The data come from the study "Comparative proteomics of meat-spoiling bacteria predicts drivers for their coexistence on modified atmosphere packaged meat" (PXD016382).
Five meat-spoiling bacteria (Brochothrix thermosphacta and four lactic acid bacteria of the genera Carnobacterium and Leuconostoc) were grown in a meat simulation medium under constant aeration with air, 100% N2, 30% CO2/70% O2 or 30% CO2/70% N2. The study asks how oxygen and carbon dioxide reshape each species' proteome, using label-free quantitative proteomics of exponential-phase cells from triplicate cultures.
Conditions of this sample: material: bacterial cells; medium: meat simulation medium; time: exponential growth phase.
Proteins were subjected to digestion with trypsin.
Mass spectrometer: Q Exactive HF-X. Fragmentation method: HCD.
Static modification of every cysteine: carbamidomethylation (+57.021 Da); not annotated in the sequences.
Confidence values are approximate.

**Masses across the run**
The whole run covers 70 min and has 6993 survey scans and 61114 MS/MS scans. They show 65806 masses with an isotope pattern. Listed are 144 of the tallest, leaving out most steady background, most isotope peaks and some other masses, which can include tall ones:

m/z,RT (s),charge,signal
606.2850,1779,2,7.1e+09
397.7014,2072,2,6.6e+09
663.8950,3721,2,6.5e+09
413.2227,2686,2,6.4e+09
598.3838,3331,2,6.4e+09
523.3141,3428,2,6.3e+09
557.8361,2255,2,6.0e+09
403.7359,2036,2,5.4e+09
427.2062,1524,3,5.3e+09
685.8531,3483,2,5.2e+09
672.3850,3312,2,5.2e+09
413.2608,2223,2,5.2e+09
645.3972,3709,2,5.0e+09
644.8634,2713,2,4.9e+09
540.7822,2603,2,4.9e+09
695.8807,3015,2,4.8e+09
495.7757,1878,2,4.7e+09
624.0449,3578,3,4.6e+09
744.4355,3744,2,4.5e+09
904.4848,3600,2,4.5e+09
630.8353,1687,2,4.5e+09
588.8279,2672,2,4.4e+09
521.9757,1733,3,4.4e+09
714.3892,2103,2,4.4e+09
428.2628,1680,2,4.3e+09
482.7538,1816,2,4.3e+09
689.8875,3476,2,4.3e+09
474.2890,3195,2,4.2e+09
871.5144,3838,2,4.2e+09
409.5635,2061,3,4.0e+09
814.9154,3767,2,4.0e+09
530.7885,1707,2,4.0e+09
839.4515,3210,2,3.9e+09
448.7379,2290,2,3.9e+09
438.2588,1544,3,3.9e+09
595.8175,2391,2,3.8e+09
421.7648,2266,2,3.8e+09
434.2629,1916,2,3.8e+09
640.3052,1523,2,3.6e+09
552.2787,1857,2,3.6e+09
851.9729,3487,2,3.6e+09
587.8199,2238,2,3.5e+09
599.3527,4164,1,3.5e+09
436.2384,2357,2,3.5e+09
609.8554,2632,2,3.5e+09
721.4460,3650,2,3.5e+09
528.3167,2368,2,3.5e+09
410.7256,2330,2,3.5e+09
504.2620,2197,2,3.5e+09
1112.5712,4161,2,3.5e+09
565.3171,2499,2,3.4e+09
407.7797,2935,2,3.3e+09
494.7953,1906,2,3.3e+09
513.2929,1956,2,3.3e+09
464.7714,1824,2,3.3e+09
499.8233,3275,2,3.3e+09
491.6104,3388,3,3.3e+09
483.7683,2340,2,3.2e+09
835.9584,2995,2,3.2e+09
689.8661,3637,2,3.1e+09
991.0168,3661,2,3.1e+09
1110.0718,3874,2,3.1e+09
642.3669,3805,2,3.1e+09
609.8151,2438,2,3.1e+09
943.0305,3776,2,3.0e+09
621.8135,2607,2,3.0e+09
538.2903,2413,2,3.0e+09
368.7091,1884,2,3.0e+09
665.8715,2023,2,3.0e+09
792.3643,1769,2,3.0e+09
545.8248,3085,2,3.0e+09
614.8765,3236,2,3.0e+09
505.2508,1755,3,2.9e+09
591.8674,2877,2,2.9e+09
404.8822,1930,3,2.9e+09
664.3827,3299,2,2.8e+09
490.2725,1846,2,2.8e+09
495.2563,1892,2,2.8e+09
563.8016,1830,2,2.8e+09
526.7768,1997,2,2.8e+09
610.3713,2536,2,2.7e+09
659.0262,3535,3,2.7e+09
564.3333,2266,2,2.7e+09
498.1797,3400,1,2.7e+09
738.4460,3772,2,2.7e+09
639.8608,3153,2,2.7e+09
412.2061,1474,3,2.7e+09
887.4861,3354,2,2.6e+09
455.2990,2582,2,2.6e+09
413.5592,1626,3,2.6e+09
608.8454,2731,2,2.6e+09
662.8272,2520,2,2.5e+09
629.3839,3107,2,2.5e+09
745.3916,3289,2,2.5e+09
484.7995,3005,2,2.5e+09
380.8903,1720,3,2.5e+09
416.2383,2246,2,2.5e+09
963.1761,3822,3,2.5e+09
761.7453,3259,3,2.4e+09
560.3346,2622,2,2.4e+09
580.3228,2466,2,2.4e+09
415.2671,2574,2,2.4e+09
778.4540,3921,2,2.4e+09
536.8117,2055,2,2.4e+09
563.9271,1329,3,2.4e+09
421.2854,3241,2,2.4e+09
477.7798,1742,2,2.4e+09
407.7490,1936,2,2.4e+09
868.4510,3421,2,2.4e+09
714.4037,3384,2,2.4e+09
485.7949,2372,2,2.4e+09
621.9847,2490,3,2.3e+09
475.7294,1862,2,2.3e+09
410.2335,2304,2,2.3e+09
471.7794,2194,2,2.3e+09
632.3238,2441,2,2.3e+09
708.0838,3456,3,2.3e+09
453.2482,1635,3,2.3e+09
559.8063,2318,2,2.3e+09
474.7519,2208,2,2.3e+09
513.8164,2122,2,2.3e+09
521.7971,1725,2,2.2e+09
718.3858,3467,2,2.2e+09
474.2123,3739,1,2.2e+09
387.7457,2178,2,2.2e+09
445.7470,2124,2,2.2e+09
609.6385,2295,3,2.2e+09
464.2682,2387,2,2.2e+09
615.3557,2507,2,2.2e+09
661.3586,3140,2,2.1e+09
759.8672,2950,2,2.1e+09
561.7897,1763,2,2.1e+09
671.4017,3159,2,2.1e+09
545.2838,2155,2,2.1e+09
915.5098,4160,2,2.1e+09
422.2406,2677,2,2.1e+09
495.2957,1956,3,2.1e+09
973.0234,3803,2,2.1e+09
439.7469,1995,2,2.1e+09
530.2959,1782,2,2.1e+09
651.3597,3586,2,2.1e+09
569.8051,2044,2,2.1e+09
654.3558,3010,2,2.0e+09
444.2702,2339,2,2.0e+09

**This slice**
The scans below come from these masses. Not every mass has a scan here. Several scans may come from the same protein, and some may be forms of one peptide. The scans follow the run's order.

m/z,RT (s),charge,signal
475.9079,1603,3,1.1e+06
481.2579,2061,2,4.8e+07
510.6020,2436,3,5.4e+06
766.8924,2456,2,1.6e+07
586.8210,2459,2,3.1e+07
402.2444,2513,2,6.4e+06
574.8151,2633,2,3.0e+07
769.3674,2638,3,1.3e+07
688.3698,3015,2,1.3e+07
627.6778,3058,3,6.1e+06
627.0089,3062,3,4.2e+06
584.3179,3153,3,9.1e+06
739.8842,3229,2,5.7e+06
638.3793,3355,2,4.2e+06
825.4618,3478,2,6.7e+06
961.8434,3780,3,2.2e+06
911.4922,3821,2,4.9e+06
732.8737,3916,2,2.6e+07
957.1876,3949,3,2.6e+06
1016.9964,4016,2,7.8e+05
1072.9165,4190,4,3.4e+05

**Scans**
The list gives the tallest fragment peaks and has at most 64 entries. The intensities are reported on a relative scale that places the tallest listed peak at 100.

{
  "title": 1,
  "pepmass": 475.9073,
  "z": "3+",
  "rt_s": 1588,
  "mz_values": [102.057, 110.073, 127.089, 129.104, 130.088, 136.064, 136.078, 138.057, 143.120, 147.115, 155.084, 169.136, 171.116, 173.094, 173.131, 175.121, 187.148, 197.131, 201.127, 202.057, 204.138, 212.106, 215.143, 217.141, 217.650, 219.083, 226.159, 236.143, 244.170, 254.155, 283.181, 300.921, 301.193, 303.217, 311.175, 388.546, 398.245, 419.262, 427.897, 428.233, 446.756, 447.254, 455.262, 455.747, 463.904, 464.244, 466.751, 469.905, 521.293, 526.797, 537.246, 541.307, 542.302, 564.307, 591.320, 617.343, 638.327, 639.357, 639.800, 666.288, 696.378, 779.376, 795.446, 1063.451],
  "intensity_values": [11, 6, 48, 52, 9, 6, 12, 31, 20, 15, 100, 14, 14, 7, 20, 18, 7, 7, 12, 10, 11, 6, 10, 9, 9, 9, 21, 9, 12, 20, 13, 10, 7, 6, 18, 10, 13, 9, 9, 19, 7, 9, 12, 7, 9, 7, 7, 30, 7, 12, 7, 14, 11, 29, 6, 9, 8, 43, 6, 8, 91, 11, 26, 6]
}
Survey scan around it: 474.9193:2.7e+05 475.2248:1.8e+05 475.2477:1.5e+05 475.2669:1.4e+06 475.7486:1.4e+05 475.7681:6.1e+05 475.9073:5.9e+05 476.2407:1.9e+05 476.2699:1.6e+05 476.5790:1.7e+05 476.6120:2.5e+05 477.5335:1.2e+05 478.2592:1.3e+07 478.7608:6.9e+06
Ions assigned:
- y1, 175.121
- y2, 303.217
- y8 2+, 526.797
- y9 2+, 591.320
- precursor-H2O 3+, 469.905
- Y immonium, 136.078
Plausible peptides: {"EDETDKEYLKR": "low"}
Protein: Lactate dehydrogenase (CKN69_11230, A0A2R8A0V6), if the peptide is right

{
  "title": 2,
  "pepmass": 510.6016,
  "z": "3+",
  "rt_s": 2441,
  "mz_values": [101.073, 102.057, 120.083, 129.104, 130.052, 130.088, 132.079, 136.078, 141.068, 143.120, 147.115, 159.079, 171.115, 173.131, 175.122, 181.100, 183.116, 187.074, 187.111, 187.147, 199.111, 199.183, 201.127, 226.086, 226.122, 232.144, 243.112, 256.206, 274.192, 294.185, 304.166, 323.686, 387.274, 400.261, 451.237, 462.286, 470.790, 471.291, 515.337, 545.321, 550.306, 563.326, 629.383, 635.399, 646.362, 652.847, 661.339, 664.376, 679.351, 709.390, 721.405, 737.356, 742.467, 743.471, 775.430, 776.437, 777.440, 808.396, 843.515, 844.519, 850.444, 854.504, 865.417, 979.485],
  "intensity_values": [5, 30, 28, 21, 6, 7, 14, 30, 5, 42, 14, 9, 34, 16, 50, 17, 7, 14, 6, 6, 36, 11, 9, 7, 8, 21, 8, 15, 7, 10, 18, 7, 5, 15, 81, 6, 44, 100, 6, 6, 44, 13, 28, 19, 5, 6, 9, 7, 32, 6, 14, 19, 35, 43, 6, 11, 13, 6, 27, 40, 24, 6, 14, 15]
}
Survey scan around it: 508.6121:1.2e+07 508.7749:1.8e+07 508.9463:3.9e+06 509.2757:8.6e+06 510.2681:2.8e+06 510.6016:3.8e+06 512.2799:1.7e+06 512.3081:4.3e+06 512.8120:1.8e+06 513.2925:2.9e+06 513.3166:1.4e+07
Ions assigned:
- y1, 175.122
- y2, 304.166
- y3, 451.237
- y3 2+, 226.122
- y4, 550.306
- y5, 679.351
- y6, 808.396
- y7, 865.417
- b4, 400.261
- b5, 563.326
- b6, 664.376
- b7, 721.405
- b8, 850.444
- b9, 979.485
- y5-H2O, 661.339
- b5-H2O, 545.321
- b6-H2O, 646.362
- b6-H2O 2+, 323.686
- E immonium, 102.057
- F immonium, 120.083
- Y immonium, 136.078
Plausible peptides: {"KGTLYTGEEVFER as its M+1 isotope": "very high"}
Protein: N-acetylmannosamine kinase (CKN69_04200, A0A2R7ZUH3)

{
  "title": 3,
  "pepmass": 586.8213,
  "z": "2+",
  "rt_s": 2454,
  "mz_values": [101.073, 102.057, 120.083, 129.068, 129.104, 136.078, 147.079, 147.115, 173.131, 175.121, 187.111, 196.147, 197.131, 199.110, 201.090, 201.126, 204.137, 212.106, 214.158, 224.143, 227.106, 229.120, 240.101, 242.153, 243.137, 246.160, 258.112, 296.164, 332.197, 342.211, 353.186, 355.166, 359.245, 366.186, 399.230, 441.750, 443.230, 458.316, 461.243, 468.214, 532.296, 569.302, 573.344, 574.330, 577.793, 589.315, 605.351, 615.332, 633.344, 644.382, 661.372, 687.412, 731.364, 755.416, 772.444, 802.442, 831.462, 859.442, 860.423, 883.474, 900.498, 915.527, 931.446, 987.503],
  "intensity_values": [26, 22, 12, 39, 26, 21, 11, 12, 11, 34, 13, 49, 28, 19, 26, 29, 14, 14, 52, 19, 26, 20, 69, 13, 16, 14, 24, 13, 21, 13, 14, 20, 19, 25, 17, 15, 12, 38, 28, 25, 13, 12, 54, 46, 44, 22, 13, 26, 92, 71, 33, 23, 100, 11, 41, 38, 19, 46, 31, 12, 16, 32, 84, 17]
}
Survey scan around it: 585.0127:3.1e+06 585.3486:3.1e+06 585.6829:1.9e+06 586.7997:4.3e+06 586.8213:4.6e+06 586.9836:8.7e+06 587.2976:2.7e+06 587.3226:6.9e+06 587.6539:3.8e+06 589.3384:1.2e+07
Ions assigned:
- y1, 147.115
- y2, 204.137
- y3, 332.197
- y4, 461.243
- y5, 574.330
- y6, 687.412
- y7, 802.442
- y8, 915.527
- b2, 258.112
- y1-H2O, 129.104
- y2-NH3, 187.111
- y4-H2O, 443.230
- b2-H2O, 240.101
- b3-H2O, 353.186
- b4-H2O, 468.214
- a1, 102.057
- Q immonium, 101.073
Plausible peptides: {"EQLDIIEQGK": "very high"}
Protein: Lactate dehydrogenase (CKN69_11230, A0A2R8A0V6)
Probable second peptide in the scan: FRDLTPEQQADVIAR (3+, m/z 586.98): y1 175.121, y2 246.160, y3 359.245, y4 458.316, b4 532.296, y5 573.344, b5 633.344, y6 644.382, y7 772.444, b7 859.442, y8 900.498, b8 987.503

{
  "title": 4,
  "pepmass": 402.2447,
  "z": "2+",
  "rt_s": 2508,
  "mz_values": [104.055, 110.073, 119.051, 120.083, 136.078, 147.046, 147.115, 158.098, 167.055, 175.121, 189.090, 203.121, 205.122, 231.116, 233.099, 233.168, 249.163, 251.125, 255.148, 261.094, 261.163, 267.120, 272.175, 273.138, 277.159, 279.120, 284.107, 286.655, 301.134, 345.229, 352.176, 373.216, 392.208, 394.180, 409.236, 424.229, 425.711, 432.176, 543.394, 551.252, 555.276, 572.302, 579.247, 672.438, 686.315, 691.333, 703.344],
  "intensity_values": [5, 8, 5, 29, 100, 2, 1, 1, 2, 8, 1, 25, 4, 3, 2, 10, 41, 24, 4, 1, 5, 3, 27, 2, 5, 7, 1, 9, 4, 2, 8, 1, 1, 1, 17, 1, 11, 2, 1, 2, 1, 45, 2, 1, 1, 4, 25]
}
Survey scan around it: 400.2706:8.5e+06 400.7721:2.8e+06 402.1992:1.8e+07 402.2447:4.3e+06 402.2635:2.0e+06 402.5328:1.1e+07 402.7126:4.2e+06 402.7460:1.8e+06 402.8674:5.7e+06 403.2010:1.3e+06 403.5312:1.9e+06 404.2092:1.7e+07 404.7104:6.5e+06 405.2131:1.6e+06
Ions assigned:
- y1, 147.115
- y5, 543.394
- y6, 672.438
- b2, 261.094
- a2, 233.099
- M immonium, 104.055
Plausible peptides: {"MEVLLAK": "high"}
Protein: N-acetylmannosamine kinase (CKN69_04200, A0A2R7ZUH3)

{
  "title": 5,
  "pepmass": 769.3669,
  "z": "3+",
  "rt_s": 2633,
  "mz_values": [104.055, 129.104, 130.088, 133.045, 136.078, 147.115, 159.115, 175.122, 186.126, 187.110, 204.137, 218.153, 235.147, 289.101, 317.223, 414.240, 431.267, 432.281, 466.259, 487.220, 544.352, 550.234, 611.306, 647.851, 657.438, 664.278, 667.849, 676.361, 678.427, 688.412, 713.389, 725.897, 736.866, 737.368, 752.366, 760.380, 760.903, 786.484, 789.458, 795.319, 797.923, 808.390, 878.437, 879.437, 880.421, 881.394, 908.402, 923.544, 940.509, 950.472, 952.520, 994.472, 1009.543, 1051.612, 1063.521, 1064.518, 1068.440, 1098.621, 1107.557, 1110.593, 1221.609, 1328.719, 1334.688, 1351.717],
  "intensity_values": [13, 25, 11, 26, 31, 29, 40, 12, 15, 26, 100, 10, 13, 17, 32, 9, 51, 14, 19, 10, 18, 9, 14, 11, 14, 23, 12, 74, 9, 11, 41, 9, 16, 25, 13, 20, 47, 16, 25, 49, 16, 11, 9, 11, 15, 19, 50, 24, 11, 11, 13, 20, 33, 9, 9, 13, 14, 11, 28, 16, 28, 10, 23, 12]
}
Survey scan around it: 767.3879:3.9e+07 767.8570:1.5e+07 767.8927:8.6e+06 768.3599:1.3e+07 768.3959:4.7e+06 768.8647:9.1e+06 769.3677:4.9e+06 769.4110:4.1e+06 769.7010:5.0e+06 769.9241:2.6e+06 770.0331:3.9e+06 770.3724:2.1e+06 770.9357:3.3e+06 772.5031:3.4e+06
Ions assigned:
- y1, 147.115
- y2, 218.153
- y4, 432.281
- y7, 688.412
- y8, 789.458
- y9, 952.520
- y10, 1009.543
- y11, 1110.593
- b4, 550.234
- b5, 664.278
- b6, 795.319
- b7, 908.402
- b8, 1068.440
- y1-H2O, 129.104
- y1-NH3, 130.088
- M immonium, 104.055
- C(cam) immonium, 133.045
- Y immonium, 136.078
Plausible peptides: {"RYDDNMLCQTGYTNAATLAK": "very high"}
Protein: Lactate dehydrogenase (CKN69_11230, A0A2R8A0V6)

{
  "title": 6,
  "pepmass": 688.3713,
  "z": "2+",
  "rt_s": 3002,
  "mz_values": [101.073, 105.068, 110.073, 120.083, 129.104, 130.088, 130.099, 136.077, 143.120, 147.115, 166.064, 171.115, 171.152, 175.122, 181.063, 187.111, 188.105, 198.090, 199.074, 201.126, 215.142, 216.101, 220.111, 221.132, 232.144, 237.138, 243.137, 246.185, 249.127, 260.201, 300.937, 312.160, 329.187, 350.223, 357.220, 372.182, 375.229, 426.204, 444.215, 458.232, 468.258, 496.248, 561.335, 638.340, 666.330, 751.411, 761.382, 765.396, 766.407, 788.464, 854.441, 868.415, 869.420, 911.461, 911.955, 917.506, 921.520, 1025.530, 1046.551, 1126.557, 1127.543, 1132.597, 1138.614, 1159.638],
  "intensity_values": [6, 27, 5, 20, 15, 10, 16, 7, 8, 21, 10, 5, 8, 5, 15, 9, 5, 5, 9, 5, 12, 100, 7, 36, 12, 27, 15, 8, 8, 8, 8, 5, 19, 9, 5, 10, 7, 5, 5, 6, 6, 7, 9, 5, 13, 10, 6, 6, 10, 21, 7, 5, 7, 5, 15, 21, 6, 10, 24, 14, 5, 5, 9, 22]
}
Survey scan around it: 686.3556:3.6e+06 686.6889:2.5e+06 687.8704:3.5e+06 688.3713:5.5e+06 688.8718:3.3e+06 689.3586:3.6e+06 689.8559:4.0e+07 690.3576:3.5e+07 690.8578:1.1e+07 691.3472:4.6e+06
Ions assigned: no ion series assigned
Plausible peptides: unknown

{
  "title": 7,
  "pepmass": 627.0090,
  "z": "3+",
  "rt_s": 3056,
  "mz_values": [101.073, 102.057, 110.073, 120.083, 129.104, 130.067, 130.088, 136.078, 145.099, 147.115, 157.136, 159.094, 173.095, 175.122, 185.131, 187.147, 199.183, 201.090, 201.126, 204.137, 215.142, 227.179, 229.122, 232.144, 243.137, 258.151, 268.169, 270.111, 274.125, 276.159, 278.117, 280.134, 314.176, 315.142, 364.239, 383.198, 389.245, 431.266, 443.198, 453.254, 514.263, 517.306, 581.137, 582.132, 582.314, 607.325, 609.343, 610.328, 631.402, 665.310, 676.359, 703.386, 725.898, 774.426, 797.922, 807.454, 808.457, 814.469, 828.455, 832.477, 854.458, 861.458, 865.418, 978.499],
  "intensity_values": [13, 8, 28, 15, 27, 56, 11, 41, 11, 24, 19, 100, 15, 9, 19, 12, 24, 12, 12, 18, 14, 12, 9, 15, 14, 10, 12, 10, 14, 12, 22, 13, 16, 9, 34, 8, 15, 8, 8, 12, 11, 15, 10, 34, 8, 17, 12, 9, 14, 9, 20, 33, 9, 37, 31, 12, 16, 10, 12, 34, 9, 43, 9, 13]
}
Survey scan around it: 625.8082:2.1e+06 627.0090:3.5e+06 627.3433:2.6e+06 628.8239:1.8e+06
Ions assigned:
- y1, 147.115
- y2, 276.159
- y3, 389.245
- y4, 517.306
- y5, 703.386
- y6, 774.426
- y7, 861.458
- b2, 227.179
- b3, 364.239
- b6, 631.402
- b8, 832.477
- y1-H2O, 129.104
- y1-NH3, 130.088
- y2-H2O, 258.151
- b8-H2O, 814.469
- a2, 199.183
- internal-IE-CO, 215.142
- internal-IE, 243.137
- internal-PAV, 268.169
- internal-WS, 274.125
- Q immonium, 101.073
- E immonium, 102.057
- H immonium, 110.073
- W immonium, 159.094
Plausible peptides: {"ILHPAVSNWSAWQIEK": "very high"}
Protein: Aldo/keto reductase (CKN69_05455, A0A7Z8CYP9)

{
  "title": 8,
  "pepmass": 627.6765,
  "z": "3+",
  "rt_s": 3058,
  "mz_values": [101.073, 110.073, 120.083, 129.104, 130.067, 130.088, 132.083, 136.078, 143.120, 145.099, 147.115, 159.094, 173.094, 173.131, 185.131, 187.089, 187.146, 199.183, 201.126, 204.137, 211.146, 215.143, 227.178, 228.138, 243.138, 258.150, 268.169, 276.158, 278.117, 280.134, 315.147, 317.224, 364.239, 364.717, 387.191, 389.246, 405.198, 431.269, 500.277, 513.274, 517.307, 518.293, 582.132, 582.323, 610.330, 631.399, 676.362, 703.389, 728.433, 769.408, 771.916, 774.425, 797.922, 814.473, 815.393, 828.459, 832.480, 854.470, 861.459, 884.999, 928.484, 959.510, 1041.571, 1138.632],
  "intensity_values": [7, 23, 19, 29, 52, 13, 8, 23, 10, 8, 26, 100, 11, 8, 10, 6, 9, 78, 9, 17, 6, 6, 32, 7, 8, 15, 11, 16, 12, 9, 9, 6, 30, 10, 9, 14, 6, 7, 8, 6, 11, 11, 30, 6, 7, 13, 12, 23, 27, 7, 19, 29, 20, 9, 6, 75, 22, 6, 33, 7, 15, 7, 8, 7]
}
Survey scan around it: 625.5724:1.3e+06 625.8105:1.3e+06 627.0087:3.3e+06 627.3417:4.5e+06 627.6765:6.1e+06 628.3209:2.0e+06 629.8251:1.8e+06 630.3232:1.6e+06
Ions assigned:
- y1, 147.115
- y2, 276.158
- y3, 389.246
- y4, 517.307
- y5, 703.389
- y6, 774.425
- y7, 861.459
- b2, 227.178
- b3, 364.239
- b6, 631.399
- b8, 832.480
- y1-H2O, 129.104
- y1-NH3, 130.088
- y2-H2O, 258.150
- y4-NH3, 500.277
- b8-H2O, 814.473
- a2, 199.183
- internal-IE-CO, 215.143
- internal-IE, 243.138
- internal-PAV, 268.169
- internal-WQ, 315.147
- Q immonium, 101.073
- H immonium, 110.073
- W immonium, 159.094
Plausible peptides: {"ILHPAVSNWSAWQIEK as its M+2 isotope": "very high"}
Protein: Aldo/keto reductase (CKN69_05455, A0A7Z8CYP9)

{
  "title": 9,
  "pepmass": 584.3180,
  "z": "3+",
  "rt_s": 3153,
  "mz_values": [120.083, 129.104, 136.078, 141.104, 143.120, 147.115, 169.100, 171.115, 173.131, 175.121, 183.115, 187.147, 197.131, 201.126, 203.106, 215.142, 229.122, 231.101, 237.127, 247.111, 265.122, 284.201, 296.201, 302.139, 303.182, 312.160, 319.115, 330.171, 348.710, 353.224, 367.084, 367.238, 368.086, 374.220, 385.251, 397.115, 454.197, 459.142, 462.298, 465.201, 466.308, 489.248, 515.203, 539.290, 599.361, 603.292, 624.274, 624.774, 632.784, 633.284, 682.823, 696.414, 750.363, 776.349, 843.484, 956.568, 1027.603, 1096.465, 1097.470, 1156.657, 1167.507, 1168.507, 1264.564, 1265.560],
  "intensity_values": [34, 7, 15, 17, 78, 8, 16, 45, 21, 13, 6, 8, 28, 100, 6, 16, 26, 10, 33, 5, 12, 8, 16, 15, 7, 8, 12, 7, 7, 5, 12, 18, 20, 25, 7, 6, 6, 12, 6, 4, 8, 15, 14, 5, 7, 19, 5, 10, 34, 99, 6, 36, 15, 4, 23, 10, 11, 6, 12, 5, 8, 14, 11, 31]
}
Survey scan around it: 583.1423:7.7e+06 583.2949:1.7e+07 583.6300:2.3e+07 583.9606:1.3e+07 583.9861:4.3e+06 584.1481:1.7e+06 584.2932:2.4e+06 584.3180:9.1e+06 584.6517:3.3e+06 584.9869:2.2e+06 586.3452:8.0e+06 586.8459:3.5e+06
Ions assigned:
- y1, 147.115
- y4, 462.298
- y5, 599.361
- y6, 696.414
- y6 2+, 348.710
- y7, 843.484
- y8, 956.568
- y9, 1027.603
- y10, 1156.657
- b2, 229.122
- b3, 330.171
- y1-H2O, 129.104
- b3-H2O, 312.160
- b7-H2O, 776.349
- a2, 201.126
- internal-TEA, 302.139
- internal-YTEA, 465.201
- F immonium, 120.083
- Y immonium, 136.078
Plausible peptides: {"DLTYTEAIFPHTTLK as its M+1 isotope": "very high"}
Protein: Lactate dehydrogenase (CKN69_11230, A0A2R8A0V6)

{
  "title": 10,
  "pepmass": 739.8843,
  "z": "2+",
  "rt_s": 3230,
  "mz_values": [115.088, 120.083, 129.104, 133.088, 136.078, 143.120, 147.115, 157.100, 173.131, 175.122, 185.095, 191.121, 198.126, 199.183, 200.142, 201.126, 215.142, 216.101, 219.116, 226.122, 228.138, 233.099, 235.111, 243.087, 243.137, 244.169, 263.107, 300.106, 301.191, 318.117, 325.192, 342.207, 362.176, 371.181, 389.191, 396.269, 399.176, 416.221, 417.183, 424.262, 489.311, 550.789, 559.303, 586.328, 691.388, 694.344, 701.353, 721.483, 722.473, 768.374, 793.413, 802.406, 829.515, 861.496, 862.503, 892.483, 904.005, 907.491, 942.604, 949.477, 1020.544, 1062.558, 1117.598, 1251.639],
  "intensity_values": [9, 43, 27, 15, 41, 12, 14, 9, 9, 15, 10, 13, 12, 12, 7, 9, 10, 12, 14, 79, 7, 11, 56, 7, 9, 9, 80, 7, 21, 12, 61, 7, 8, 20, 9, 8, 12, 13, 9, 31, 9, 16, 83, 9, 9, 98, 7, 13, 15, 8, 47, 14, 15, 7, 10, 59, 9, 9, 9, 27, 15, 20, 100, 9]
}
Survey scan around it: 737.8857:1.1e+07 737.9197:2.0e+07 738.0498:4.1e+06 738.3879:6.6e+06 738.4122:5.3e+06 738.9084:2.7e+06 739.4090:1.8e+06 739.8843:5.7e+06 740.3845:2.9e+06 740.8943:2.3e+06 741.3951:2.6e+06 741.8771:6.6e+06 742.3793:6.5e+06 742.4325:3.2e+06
Ions assigned:
- y1, 175.122
- y5, 694.344
- y6, 793.413
- y7, 892.483
- y8, 1020.544
- y9, 1117.598
- y9 2+, 559.303
- b2, 263.107
- b3, 362.176
- y9-NH3 2+, 550.789
- a2, 235.111
- internal-PQ-CO, 198.126
- internal-QV-CO, 200.142
- internal-PQ, 226.122
- internal-QV, 228.138
- internal-VPQ, 325.192
- internal-VPQV, 424.262
- F immonium, 120.083
- Y immonium, 136.078
Plausible peptides: {"DFVPQVVPCVYR": "very high"}
Protein: N-acetylmannosamine kinase (CKN69_04200, A0A2R7ZUH3)

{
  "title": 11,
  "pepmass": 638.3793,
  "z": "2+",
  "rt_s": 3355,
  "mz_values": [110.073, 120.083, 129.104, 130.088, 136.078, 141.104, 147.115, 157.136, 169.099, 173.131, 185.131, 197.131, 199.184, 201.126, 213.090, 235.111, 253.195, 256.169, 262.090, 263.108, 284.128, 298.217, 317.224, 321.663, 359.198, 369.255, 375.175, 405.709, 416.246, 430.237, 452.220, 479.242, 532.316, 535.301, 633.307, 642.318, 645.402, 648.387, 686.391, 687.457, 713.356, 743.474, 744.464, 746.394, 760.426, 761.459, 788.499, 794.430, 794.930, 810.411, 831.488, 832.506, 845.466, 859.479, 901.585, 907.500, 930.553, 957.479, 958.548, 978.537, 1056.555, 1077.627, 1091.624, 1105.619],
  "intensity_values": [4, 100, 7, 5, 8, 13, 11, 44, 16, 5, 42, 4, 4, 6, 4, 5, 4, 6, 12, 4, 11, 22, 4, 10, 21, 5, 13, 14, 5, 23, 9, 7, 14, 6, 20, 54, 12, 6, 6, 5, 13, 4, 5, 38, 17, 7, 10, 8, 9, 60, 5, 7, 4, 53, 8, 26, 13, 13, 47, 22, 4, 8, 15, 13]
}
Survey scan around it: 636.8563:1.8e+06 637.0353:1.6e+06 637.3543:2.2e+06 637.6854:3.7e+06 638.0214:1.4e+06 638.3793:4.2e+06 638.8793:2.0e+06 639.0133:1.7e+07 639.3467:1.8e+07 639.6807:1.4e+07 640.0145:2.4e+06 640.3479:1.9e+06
Ions assigned:
- y1, 147.115
- y3, 317.224
- y6, 532.316
- y7, 645.402
- y8, 760.426
- y9, 907.500
- y10, 978.537
- y11, 1091.624
- b2, 185.131
- b3, 298.217
- b4, 369.255
- y1-H2O, 129.104
- y1-NH3, 130.088
- a2, 157.136
- F immonium, 120.083
Plausible peptides: {"AILAFDLGGTAVK": "very high"}
Protein: N-acetylmannosamine kinase (CKN69_04200, A0A2R7ZUH3)
Probable second peptide in the scan: VDRFDIIVFPAPDAPDK (3+, m/z 639.01): y3 359.198, y4 430.237, b5 633.307, y6 642.318, y7 713.356, b6 746.394, y8 810.411, b7 859.479, y9 957.479, b8 958.548, y10 1056.555, b9 1105.619

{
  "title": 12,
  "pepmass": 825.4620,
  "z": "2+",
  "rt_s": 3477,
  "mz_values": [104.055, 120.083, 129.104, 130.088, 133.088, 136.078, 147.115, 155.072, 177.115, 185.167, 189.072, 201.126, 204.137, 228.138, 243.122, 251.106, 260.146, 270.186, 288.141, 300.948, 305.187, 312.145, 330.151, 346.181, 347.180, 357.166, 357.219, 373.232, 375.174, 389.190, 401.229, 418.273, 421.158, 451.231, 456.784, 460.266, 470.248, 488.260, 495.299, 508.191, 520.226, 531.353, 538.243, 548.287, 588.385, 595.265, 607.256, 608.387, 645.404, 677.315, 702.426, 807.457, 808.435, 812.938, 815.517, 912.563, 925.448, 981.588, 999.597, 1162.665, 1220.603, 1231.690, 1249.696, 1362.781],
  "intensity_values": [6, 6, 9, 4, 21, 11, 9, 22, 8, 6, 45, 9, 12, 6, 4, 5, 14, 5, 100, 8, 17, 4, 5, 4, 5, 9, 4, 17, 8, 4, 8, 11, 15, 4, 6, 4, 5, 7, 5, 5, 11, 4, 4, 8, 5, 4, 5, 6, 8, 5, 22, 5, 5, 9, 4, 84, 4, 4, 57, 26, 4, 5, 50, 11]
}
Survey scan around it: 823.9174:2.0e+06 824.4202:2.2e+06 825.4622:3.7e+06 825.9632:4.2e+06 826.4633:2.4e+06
Ions assigned:
- y1, 147.115
- y2, 204.137
- y3, 305.187
- y4, 418.273
- y5, 531.353
- y6, 588.385
- y7, 645.404
- y8, 702.426
- y9, 815.517
- y10, 912.563
- y10 2+, 456.784
- y11, 999.597
- y12, 1162.665
- y13, 1249.696
- y14, 1362.781
- b2, 189.072
- b3, 288.141
- b4, 401.229
- b5, 488.260
- y1-H2O, 129.104
- y1-NH3, 130.088
- y11-H2O, 981.588
- y13-H2O, 1231.690
- b5-H2O, 470.248
- a3, 260.146
- a4, 373.232
- a5, 460.266
- internal-IS, 201.126
- internal-LGG, 228.138
- internal-SY, 251.106
- internal-GVI, 270.186
- internal-GVIS, 357.219
- internal-PLGGGL, 495.299
- M immonium, 104.055
- Y immonium, 136.078
Plausible peptides: {"MGVISYSPLGGGLLTGK": "very high"}
Protein: Aldo/keto reductase (CKN69_05455, A0A7Z8CYP9)

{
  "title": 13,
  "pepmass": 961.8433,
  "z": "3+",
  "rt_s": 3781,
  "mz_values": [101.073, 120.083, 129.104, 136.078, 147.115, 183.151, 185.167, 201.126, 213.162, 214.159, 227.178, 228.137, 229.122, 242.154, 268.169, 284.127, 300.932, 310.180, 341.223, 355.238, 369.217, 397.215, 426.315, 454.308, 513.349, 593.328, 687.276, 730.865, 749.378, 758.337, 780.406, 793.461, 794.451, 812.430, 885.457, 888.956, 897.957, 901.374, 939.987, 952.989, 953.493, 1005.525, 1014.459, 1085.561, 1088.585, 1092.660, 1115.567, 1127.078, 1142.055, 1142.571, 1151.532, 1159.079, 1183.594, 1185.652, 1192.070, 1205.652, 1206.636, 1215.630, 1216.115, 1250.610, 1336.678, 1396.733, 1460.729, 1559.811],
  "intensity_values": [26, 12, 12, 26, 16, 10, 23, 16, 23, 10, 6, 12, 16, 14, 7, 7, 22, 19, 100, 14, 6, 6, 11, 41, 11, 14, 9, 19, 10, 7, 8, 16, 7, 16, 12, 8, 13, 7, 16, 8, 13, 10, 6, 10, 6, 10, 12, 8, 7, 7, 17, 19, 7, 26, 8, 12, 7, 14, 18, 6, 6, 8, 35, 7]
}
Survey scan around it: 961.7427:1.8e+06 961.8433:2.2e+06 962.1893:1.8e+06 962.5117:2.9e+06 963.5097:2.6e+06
Ions assigned:
- y1, 147.115
- y2, 310.180
- y5, 687.276
- y7, 901.374
- y8, 1014.459
- y12, 1460.729
- y12 2+, 730.865
- y13, 1559.811
- y13 2+, 780.406
- y20 2+, 1159.079
- b2, 213.162
- b3, 341.223
- b4, 454.308
- y1-H2O, 129.104
- y12-CH4SO, 1396.733
- a2, 185.167
- a4, 426.315
- internal-QLI, 355.238
- Q immonium, 101.073
- Y immonium, 136.078
Plausible peptides: {"LVQLISNNEEAIVPLVHLVDM(+15.99)DDYK": "high"}
Protein: Lactate dehydrogenase (CKN69_11230, A0A2R8A0V6)

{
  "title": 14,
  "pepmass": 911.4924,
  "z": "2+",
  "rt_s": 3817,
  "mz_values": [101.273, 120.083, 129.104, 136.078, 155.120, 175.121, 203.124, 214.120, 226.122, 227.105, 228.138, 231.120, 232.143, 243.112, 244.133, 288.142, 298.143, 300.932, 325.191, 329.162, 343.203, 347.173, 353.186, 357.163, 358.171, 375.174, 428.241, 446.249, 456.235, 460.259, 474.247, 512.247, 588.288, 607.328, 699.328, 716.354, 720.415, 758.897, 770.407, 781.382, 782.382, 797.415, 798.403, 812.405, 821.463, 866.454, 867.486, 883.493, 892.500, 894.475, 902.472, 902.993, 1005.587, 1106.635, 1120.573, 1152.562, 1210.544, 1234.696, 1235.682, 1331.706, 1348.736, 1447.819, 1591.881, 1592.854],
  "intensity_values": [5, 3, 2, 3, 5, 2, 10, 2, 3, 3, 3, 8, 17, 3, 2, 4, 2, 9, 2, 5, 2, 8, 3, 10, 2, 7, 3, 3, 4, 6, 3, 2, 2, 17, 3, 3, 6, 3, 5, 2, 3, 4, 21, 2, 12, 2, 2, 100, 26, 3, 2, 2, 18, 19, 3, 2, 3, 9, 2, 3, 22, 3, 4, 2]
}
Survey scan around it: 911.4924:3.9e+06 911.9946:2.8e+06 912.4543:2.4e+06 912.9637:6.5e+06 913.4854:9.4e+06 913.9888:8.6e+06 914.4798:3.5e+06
Ions assigned:
- y1, 175.121
- y2, 232.143
- y3, 347.173
- y4, 460.259
- y5, 607.328
- y6, 720.415
- y7, 821.463
- y8, 892.500
- y9, 1005.587
- y10, 1106.635
- y11, 1234.696
- y12, 1348.736
- y13, 1447.819
- b2, 231.120
- b3, 288.142
- b4, 375.174
- b5, 474.247
- b6, 588.288
- b7, 716.354
- y3-H2O, 329.162
- y12-NH3, 1331.706
- b4-H2O, 357.163
- b5-H2O, 456.235
- b7-NH3, 699.328
- a2, 203.124
- a5, 446.249
- internal-VN, 214.120
- internal-GSV-H2O, 226.122
- internal-NQ, 243.112
- internal-GSV, 244.133
- internal-QTI-H2O, 325.191
- internal-QTI, 343.203
- F immonium, 120.083
Plausible peptides: {"VMGSVNQTIATIFLDGR": "very high"}
Protein: 3-dehydroquinate synthase domain-containing protein (CKN69_10450, A0A7Z8CZ49)

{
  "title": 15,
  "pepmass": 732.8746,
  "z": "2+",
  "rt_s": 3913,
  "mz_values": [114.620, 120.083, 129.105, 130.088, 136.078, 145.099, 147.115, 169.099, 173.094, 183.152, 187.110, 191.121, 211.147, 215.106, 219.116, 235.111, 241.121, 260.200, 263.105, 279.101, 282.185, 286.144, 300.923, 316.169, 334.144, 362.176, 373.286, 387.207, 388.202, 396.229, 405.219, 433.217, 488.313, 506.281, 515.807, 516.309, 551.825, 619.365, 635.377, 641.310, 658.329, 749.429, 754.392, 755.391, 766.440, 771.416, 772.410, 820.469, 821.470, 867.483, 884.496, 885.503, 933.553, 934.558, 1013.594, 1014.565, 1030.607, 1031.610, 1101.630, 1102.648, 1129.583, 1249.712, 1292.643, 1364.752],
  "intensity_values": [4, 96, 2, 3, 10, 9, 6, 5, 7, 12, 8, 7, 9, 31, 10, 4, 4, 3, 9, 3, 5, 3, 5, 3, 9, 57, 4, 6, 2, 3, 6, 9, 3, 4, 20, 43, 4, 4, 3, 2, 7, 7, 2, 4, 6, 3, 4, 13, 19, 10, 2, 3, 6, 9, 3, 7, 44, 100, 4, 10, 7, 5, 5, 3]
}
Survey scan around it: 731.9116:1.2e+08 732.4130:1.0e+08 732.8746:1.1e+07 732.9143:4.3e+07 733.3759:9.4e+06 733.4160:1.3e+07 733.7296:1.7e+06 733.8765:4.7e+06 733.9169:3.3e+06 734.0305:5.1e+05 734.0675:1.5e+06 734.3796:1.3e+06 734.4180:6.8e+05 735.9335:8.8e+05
Ions assigned:
- y4, 506.281
- y5, 619.365
- y6, 766.440
- y7, 867.483
- y8, 1014.565
- y9, 1129.583
- y10, 1292.643
- b2, 173.094
- a2, 145.099
- F immonium, 120.083
- Y immonium, 136.078
Plausible peptides: {"TAYDFTFLSMLR": "very high"}
Protein: Lactate dehydrogenase (CKN69_11230, A0A2R8A0V6)
Probable second peptide in the scan: VDFAPLANFDLLK (2+, m/z 731.91): y1 147.115, b2 215.106, y2 260.200, b3 362.176, y3 373.286, y4 488.313, y6 749.429, y7 820.469, y8 933.553, y9 1030.607

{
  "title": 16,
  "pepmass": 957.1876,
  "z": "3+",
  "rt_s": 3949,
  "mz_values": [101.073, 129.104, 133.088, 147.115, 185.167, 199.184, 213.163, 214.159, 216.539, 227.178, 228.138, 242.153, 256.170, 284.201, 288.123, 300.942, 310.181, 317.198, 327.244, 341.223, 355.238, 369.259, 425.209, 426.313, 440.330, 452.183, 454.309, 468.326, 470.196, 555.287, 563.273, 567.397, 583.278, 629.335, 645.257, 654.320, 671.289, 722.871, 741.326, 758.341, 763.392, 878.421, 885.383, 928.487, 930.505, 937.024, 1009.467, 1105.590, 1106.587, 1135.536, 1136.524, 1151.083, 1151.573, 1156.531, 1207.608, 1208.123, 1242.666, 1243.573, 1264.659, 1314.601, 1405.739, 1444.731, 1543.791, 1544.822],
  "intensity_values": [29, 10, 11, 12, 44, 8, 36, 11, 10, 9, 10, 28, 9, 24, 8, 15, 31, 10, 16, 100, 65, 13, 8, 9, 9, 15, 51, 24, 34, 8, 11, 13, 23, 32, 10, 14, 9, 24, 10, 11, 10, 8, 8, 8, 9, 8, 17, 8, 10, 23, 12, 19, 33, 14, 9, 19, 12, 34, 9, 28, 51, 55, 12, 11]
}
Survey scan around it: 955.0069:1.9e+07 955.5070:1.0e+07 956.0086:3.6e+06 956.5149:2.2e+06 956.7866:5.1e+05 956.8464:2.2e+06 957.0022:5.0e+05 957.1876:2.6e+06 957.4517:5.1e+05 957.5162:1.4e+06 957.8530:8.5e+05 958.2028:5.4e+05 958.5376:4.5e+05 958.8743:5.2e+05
Ions assigned:
- y1, 147.115
- y2, 310.181
- y3, 425.209
- y7, 885.383
- y9, 1135.536
- y12, 1444.731
- y12 2+, 722.871
- y13, 1543.791
- y20 2+, 1151.083
- y21 2+, 1207.608
- b2, 213.163
- b3, 341.223
- b4, 454.309
- b5, 567.397
- y1-H2O, 129.104
- y13-H2O 2+, 763.392
- a2, 185.167
- a4, 426.313
- internal-AIV, 284.201
- internal-QLI, 355.238
- Q immonium, 101.073
Plausible peptides: {"LVQLISNNEEAIVPLVHLVDMDDYK as its M+2 isotope": "moderate", "LVQLISNN(+0.98)EEAIVPLVHLVDMDDYK as its M+1 isotope": "very low", "LVQLISN(+0.98)NEEAIVPLVHLVDMDDYK as its M+1 isotope": "very low"}
A deamidated peptide is hard to tell from a heavier isotope of the unmodified one.
Protein: Lactate dehydrogenase (CKN69_11230, A0A2R8A0V6)

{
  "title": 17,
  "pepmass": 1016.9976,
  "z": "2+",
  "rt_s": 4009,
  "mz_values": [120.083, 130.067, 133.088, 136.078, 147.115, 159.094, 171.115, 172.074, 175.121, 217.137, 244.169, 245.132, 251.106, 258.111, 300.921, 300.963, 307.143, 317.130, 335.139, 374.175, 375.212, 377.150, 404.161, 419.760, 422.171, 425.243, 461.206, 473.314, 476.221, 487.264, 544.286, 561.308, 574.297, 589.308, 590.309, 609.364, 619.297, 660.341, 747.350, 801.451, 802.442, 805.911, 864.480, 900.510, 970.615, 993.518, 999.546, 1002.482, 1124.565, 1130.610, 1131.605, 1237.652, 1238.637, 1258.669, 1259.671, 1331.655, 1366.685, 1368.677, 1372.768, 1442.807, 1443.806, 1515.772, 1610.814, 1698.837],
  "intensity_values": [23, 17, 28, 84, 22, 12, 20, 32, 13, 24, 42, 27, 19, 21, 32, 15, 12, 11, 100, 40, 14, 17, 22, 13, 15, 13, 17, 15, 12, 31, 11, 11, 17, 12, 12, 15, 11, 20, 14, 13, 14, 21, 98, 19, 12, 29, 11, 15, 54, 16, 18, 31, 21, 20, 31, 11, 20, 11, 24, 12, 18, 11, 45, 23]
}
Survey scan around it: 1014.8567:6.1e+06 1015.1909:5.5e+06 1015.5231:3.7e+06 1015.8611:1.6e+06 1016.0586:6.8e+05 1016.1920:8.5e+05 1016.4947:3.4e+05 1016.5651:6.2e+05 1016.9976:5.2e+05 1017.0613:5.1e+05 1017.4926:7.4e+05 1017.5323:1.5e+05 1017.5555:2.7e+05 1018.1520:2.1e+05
Ions assigned:
- y1, 147.115
- y4, 473.314
- y7, 864.480
- y8, 993.518
- y9, 1124.565
- y10, 1237.652
- y11, 1366.685
- y13, 1610.814
- y13 2+, 805.911
- b2, 172.074
- b3, 335.139
- b4, 422.171
- b3-H2O, 317.130
- b4-H2O, 404.161
- a3, 307.143
- internal-PF-CO, 217.137
- internal-PF, 245.132
- internal-YS, 251.106
- internal-PFE, 374.175
- internal-SPFE, 461.206
- internal-PFEL, 487.264
- internal-PMYNL, 619.297
- internal-PFELME, 747.350
- F immonium, 120.083
- Y immonium, 136.078
Plausible peptides: {"NGYSPFELMEPMYNLVK as its M+1 isotope": "very high"}
Protein: Aldo/keto reductase (CKN69_05455, A0A7Z8CYP9)

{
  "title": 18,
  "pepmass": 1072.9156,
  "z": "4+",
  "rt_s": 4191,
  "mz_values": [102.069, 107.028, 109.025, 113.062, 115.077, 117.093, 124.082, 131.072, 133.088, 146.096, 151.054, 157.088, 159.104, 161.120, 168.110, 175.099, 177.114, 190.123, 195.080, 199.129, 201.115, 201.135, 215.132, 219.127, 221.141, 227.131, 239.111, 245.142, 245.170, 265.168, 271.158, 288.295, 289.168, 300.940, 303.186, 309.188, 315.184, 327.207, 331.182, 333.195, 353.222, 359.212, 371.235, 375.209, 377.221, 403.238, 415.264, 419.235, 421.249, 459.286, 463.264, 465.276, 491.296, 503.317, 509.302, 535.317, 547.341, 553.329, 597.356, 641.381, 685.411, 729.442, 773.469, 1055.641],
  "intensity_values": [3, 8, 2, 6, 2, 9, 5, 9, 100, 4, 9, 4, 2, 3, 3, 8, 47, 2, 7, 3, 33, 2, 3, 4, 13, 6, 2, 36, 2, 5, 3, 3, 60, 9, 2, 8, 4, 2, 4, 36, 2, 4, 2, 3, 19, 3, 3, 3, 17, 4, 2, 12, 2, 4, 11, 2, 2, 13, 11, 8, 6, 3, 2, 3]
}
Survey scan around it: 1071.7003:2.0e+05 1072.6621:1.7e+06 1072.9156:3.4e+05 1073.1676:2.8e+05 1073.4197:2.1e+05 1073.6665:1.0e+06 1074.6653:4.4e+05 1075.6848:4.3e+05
Ions assigned: no ion series assigned
Plausible peptides: no reliable match

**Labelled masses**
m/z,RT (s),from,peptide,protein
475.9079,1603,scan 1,EDETDKEYLKR (only a guess),"Lactate dehydrogenase (A0A2R8A0V6), if the peptide is right"
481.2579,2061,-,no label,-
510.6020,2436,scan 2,KGTLYTGEEVFER as its M+1 isotope,N-acetylmannosamine kinase (A0A2R7ZUH3)
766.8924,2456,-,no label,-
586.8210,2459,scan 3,EQLDIIEQGK,Lactate dehydrogenase (A0A2R8A0V6)
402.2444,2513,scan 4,MEVLLAK,N-acetylmannosamine kinase (A0A2R7ZUH3)
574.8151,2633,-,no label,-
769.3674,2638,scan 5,RYDDNMLCQTGYTNAATLAK,Lactate dehydrogenase (A0A2R8A0V6)
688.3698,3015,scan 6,no label,-
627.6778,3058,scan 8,ILHPAVSNWSAWQIEK as its M+2 isotope,Aldo/keto reductase (A0A7Z8CYP9)
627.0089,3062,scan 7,ILHPAVSNWSAWQIEK,Aldo/keto reductase (A0A7Z8CYP9)
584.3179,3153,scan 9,DLTYTEAIFPHTTLK as its M+1 isotope,Lactate dehydrogenase (A0A2R8A0V6)
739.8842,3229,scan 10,DFVPQVVPCVYR,N-acetylmannosamine kinase (A0A2R7ZUH3)
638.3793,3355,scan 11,AILAFDLGGTAVK,N-acetylmannosamine kinase (A0A2R7ZUH3)
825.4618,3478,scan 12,MGVISYSPLGGGLLTGK,Aldo/keto reductase (A0A7Z8CYP9)
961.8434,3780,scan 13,LVQLISNNEEAIVPLVHLVDM(+15.99)DDYK,Lactate dehydrogenase (A0A2R8A0V6)
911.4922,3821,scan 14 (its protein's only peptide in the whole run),VMGSVNQTIATIFLDGR,3-dehydroquinate synthase domain-containing protein (A0A7Z8CZ49) (rests on one peptide)
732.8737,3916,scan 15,TAYDFTFLSMLR,Lactate dehydrogenase (A0A2R8A0V6)
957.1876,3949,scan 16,LVQLISNNEEAIVPLVHLVDMDDYK as its M+2 isotope (uncertain),Lactate dehydrogenase (A0A2R8A0V6)
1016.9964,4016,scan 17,NGYSPFELMEPMYNLVK as its M+1 isotope,Aldo/keto reductase (A0A7Z8CYP9)
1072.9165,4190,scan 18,no label,-

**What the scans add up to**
- Scans 2, 4, 10 and 11: 4 peptides of N-acetylmannosamine kinase (CKN69_04200, A0A2R7ZUH3). These scans cover residues 2-14, 182-194, 249-255 and 260-271 of its 291 residues.
- Scans 3, 5, 9, 13, 15 and 16: 5 peptides of Lactate dehydrogenase (CKN69_11230, A0A2R8A0V6). These scans cover residues 17-28, 49-63, 222-266 and 306-315 of its 315 residues. Scan 1 may belong here too.
- Scans 7, 8, 12 and 17: 3 peptides of Aldo/keto reductase (CKN69_05455, A0A7Z8CYP9). These scans cover residues 143-158, 166-182 and 198-214 of its 327 residues.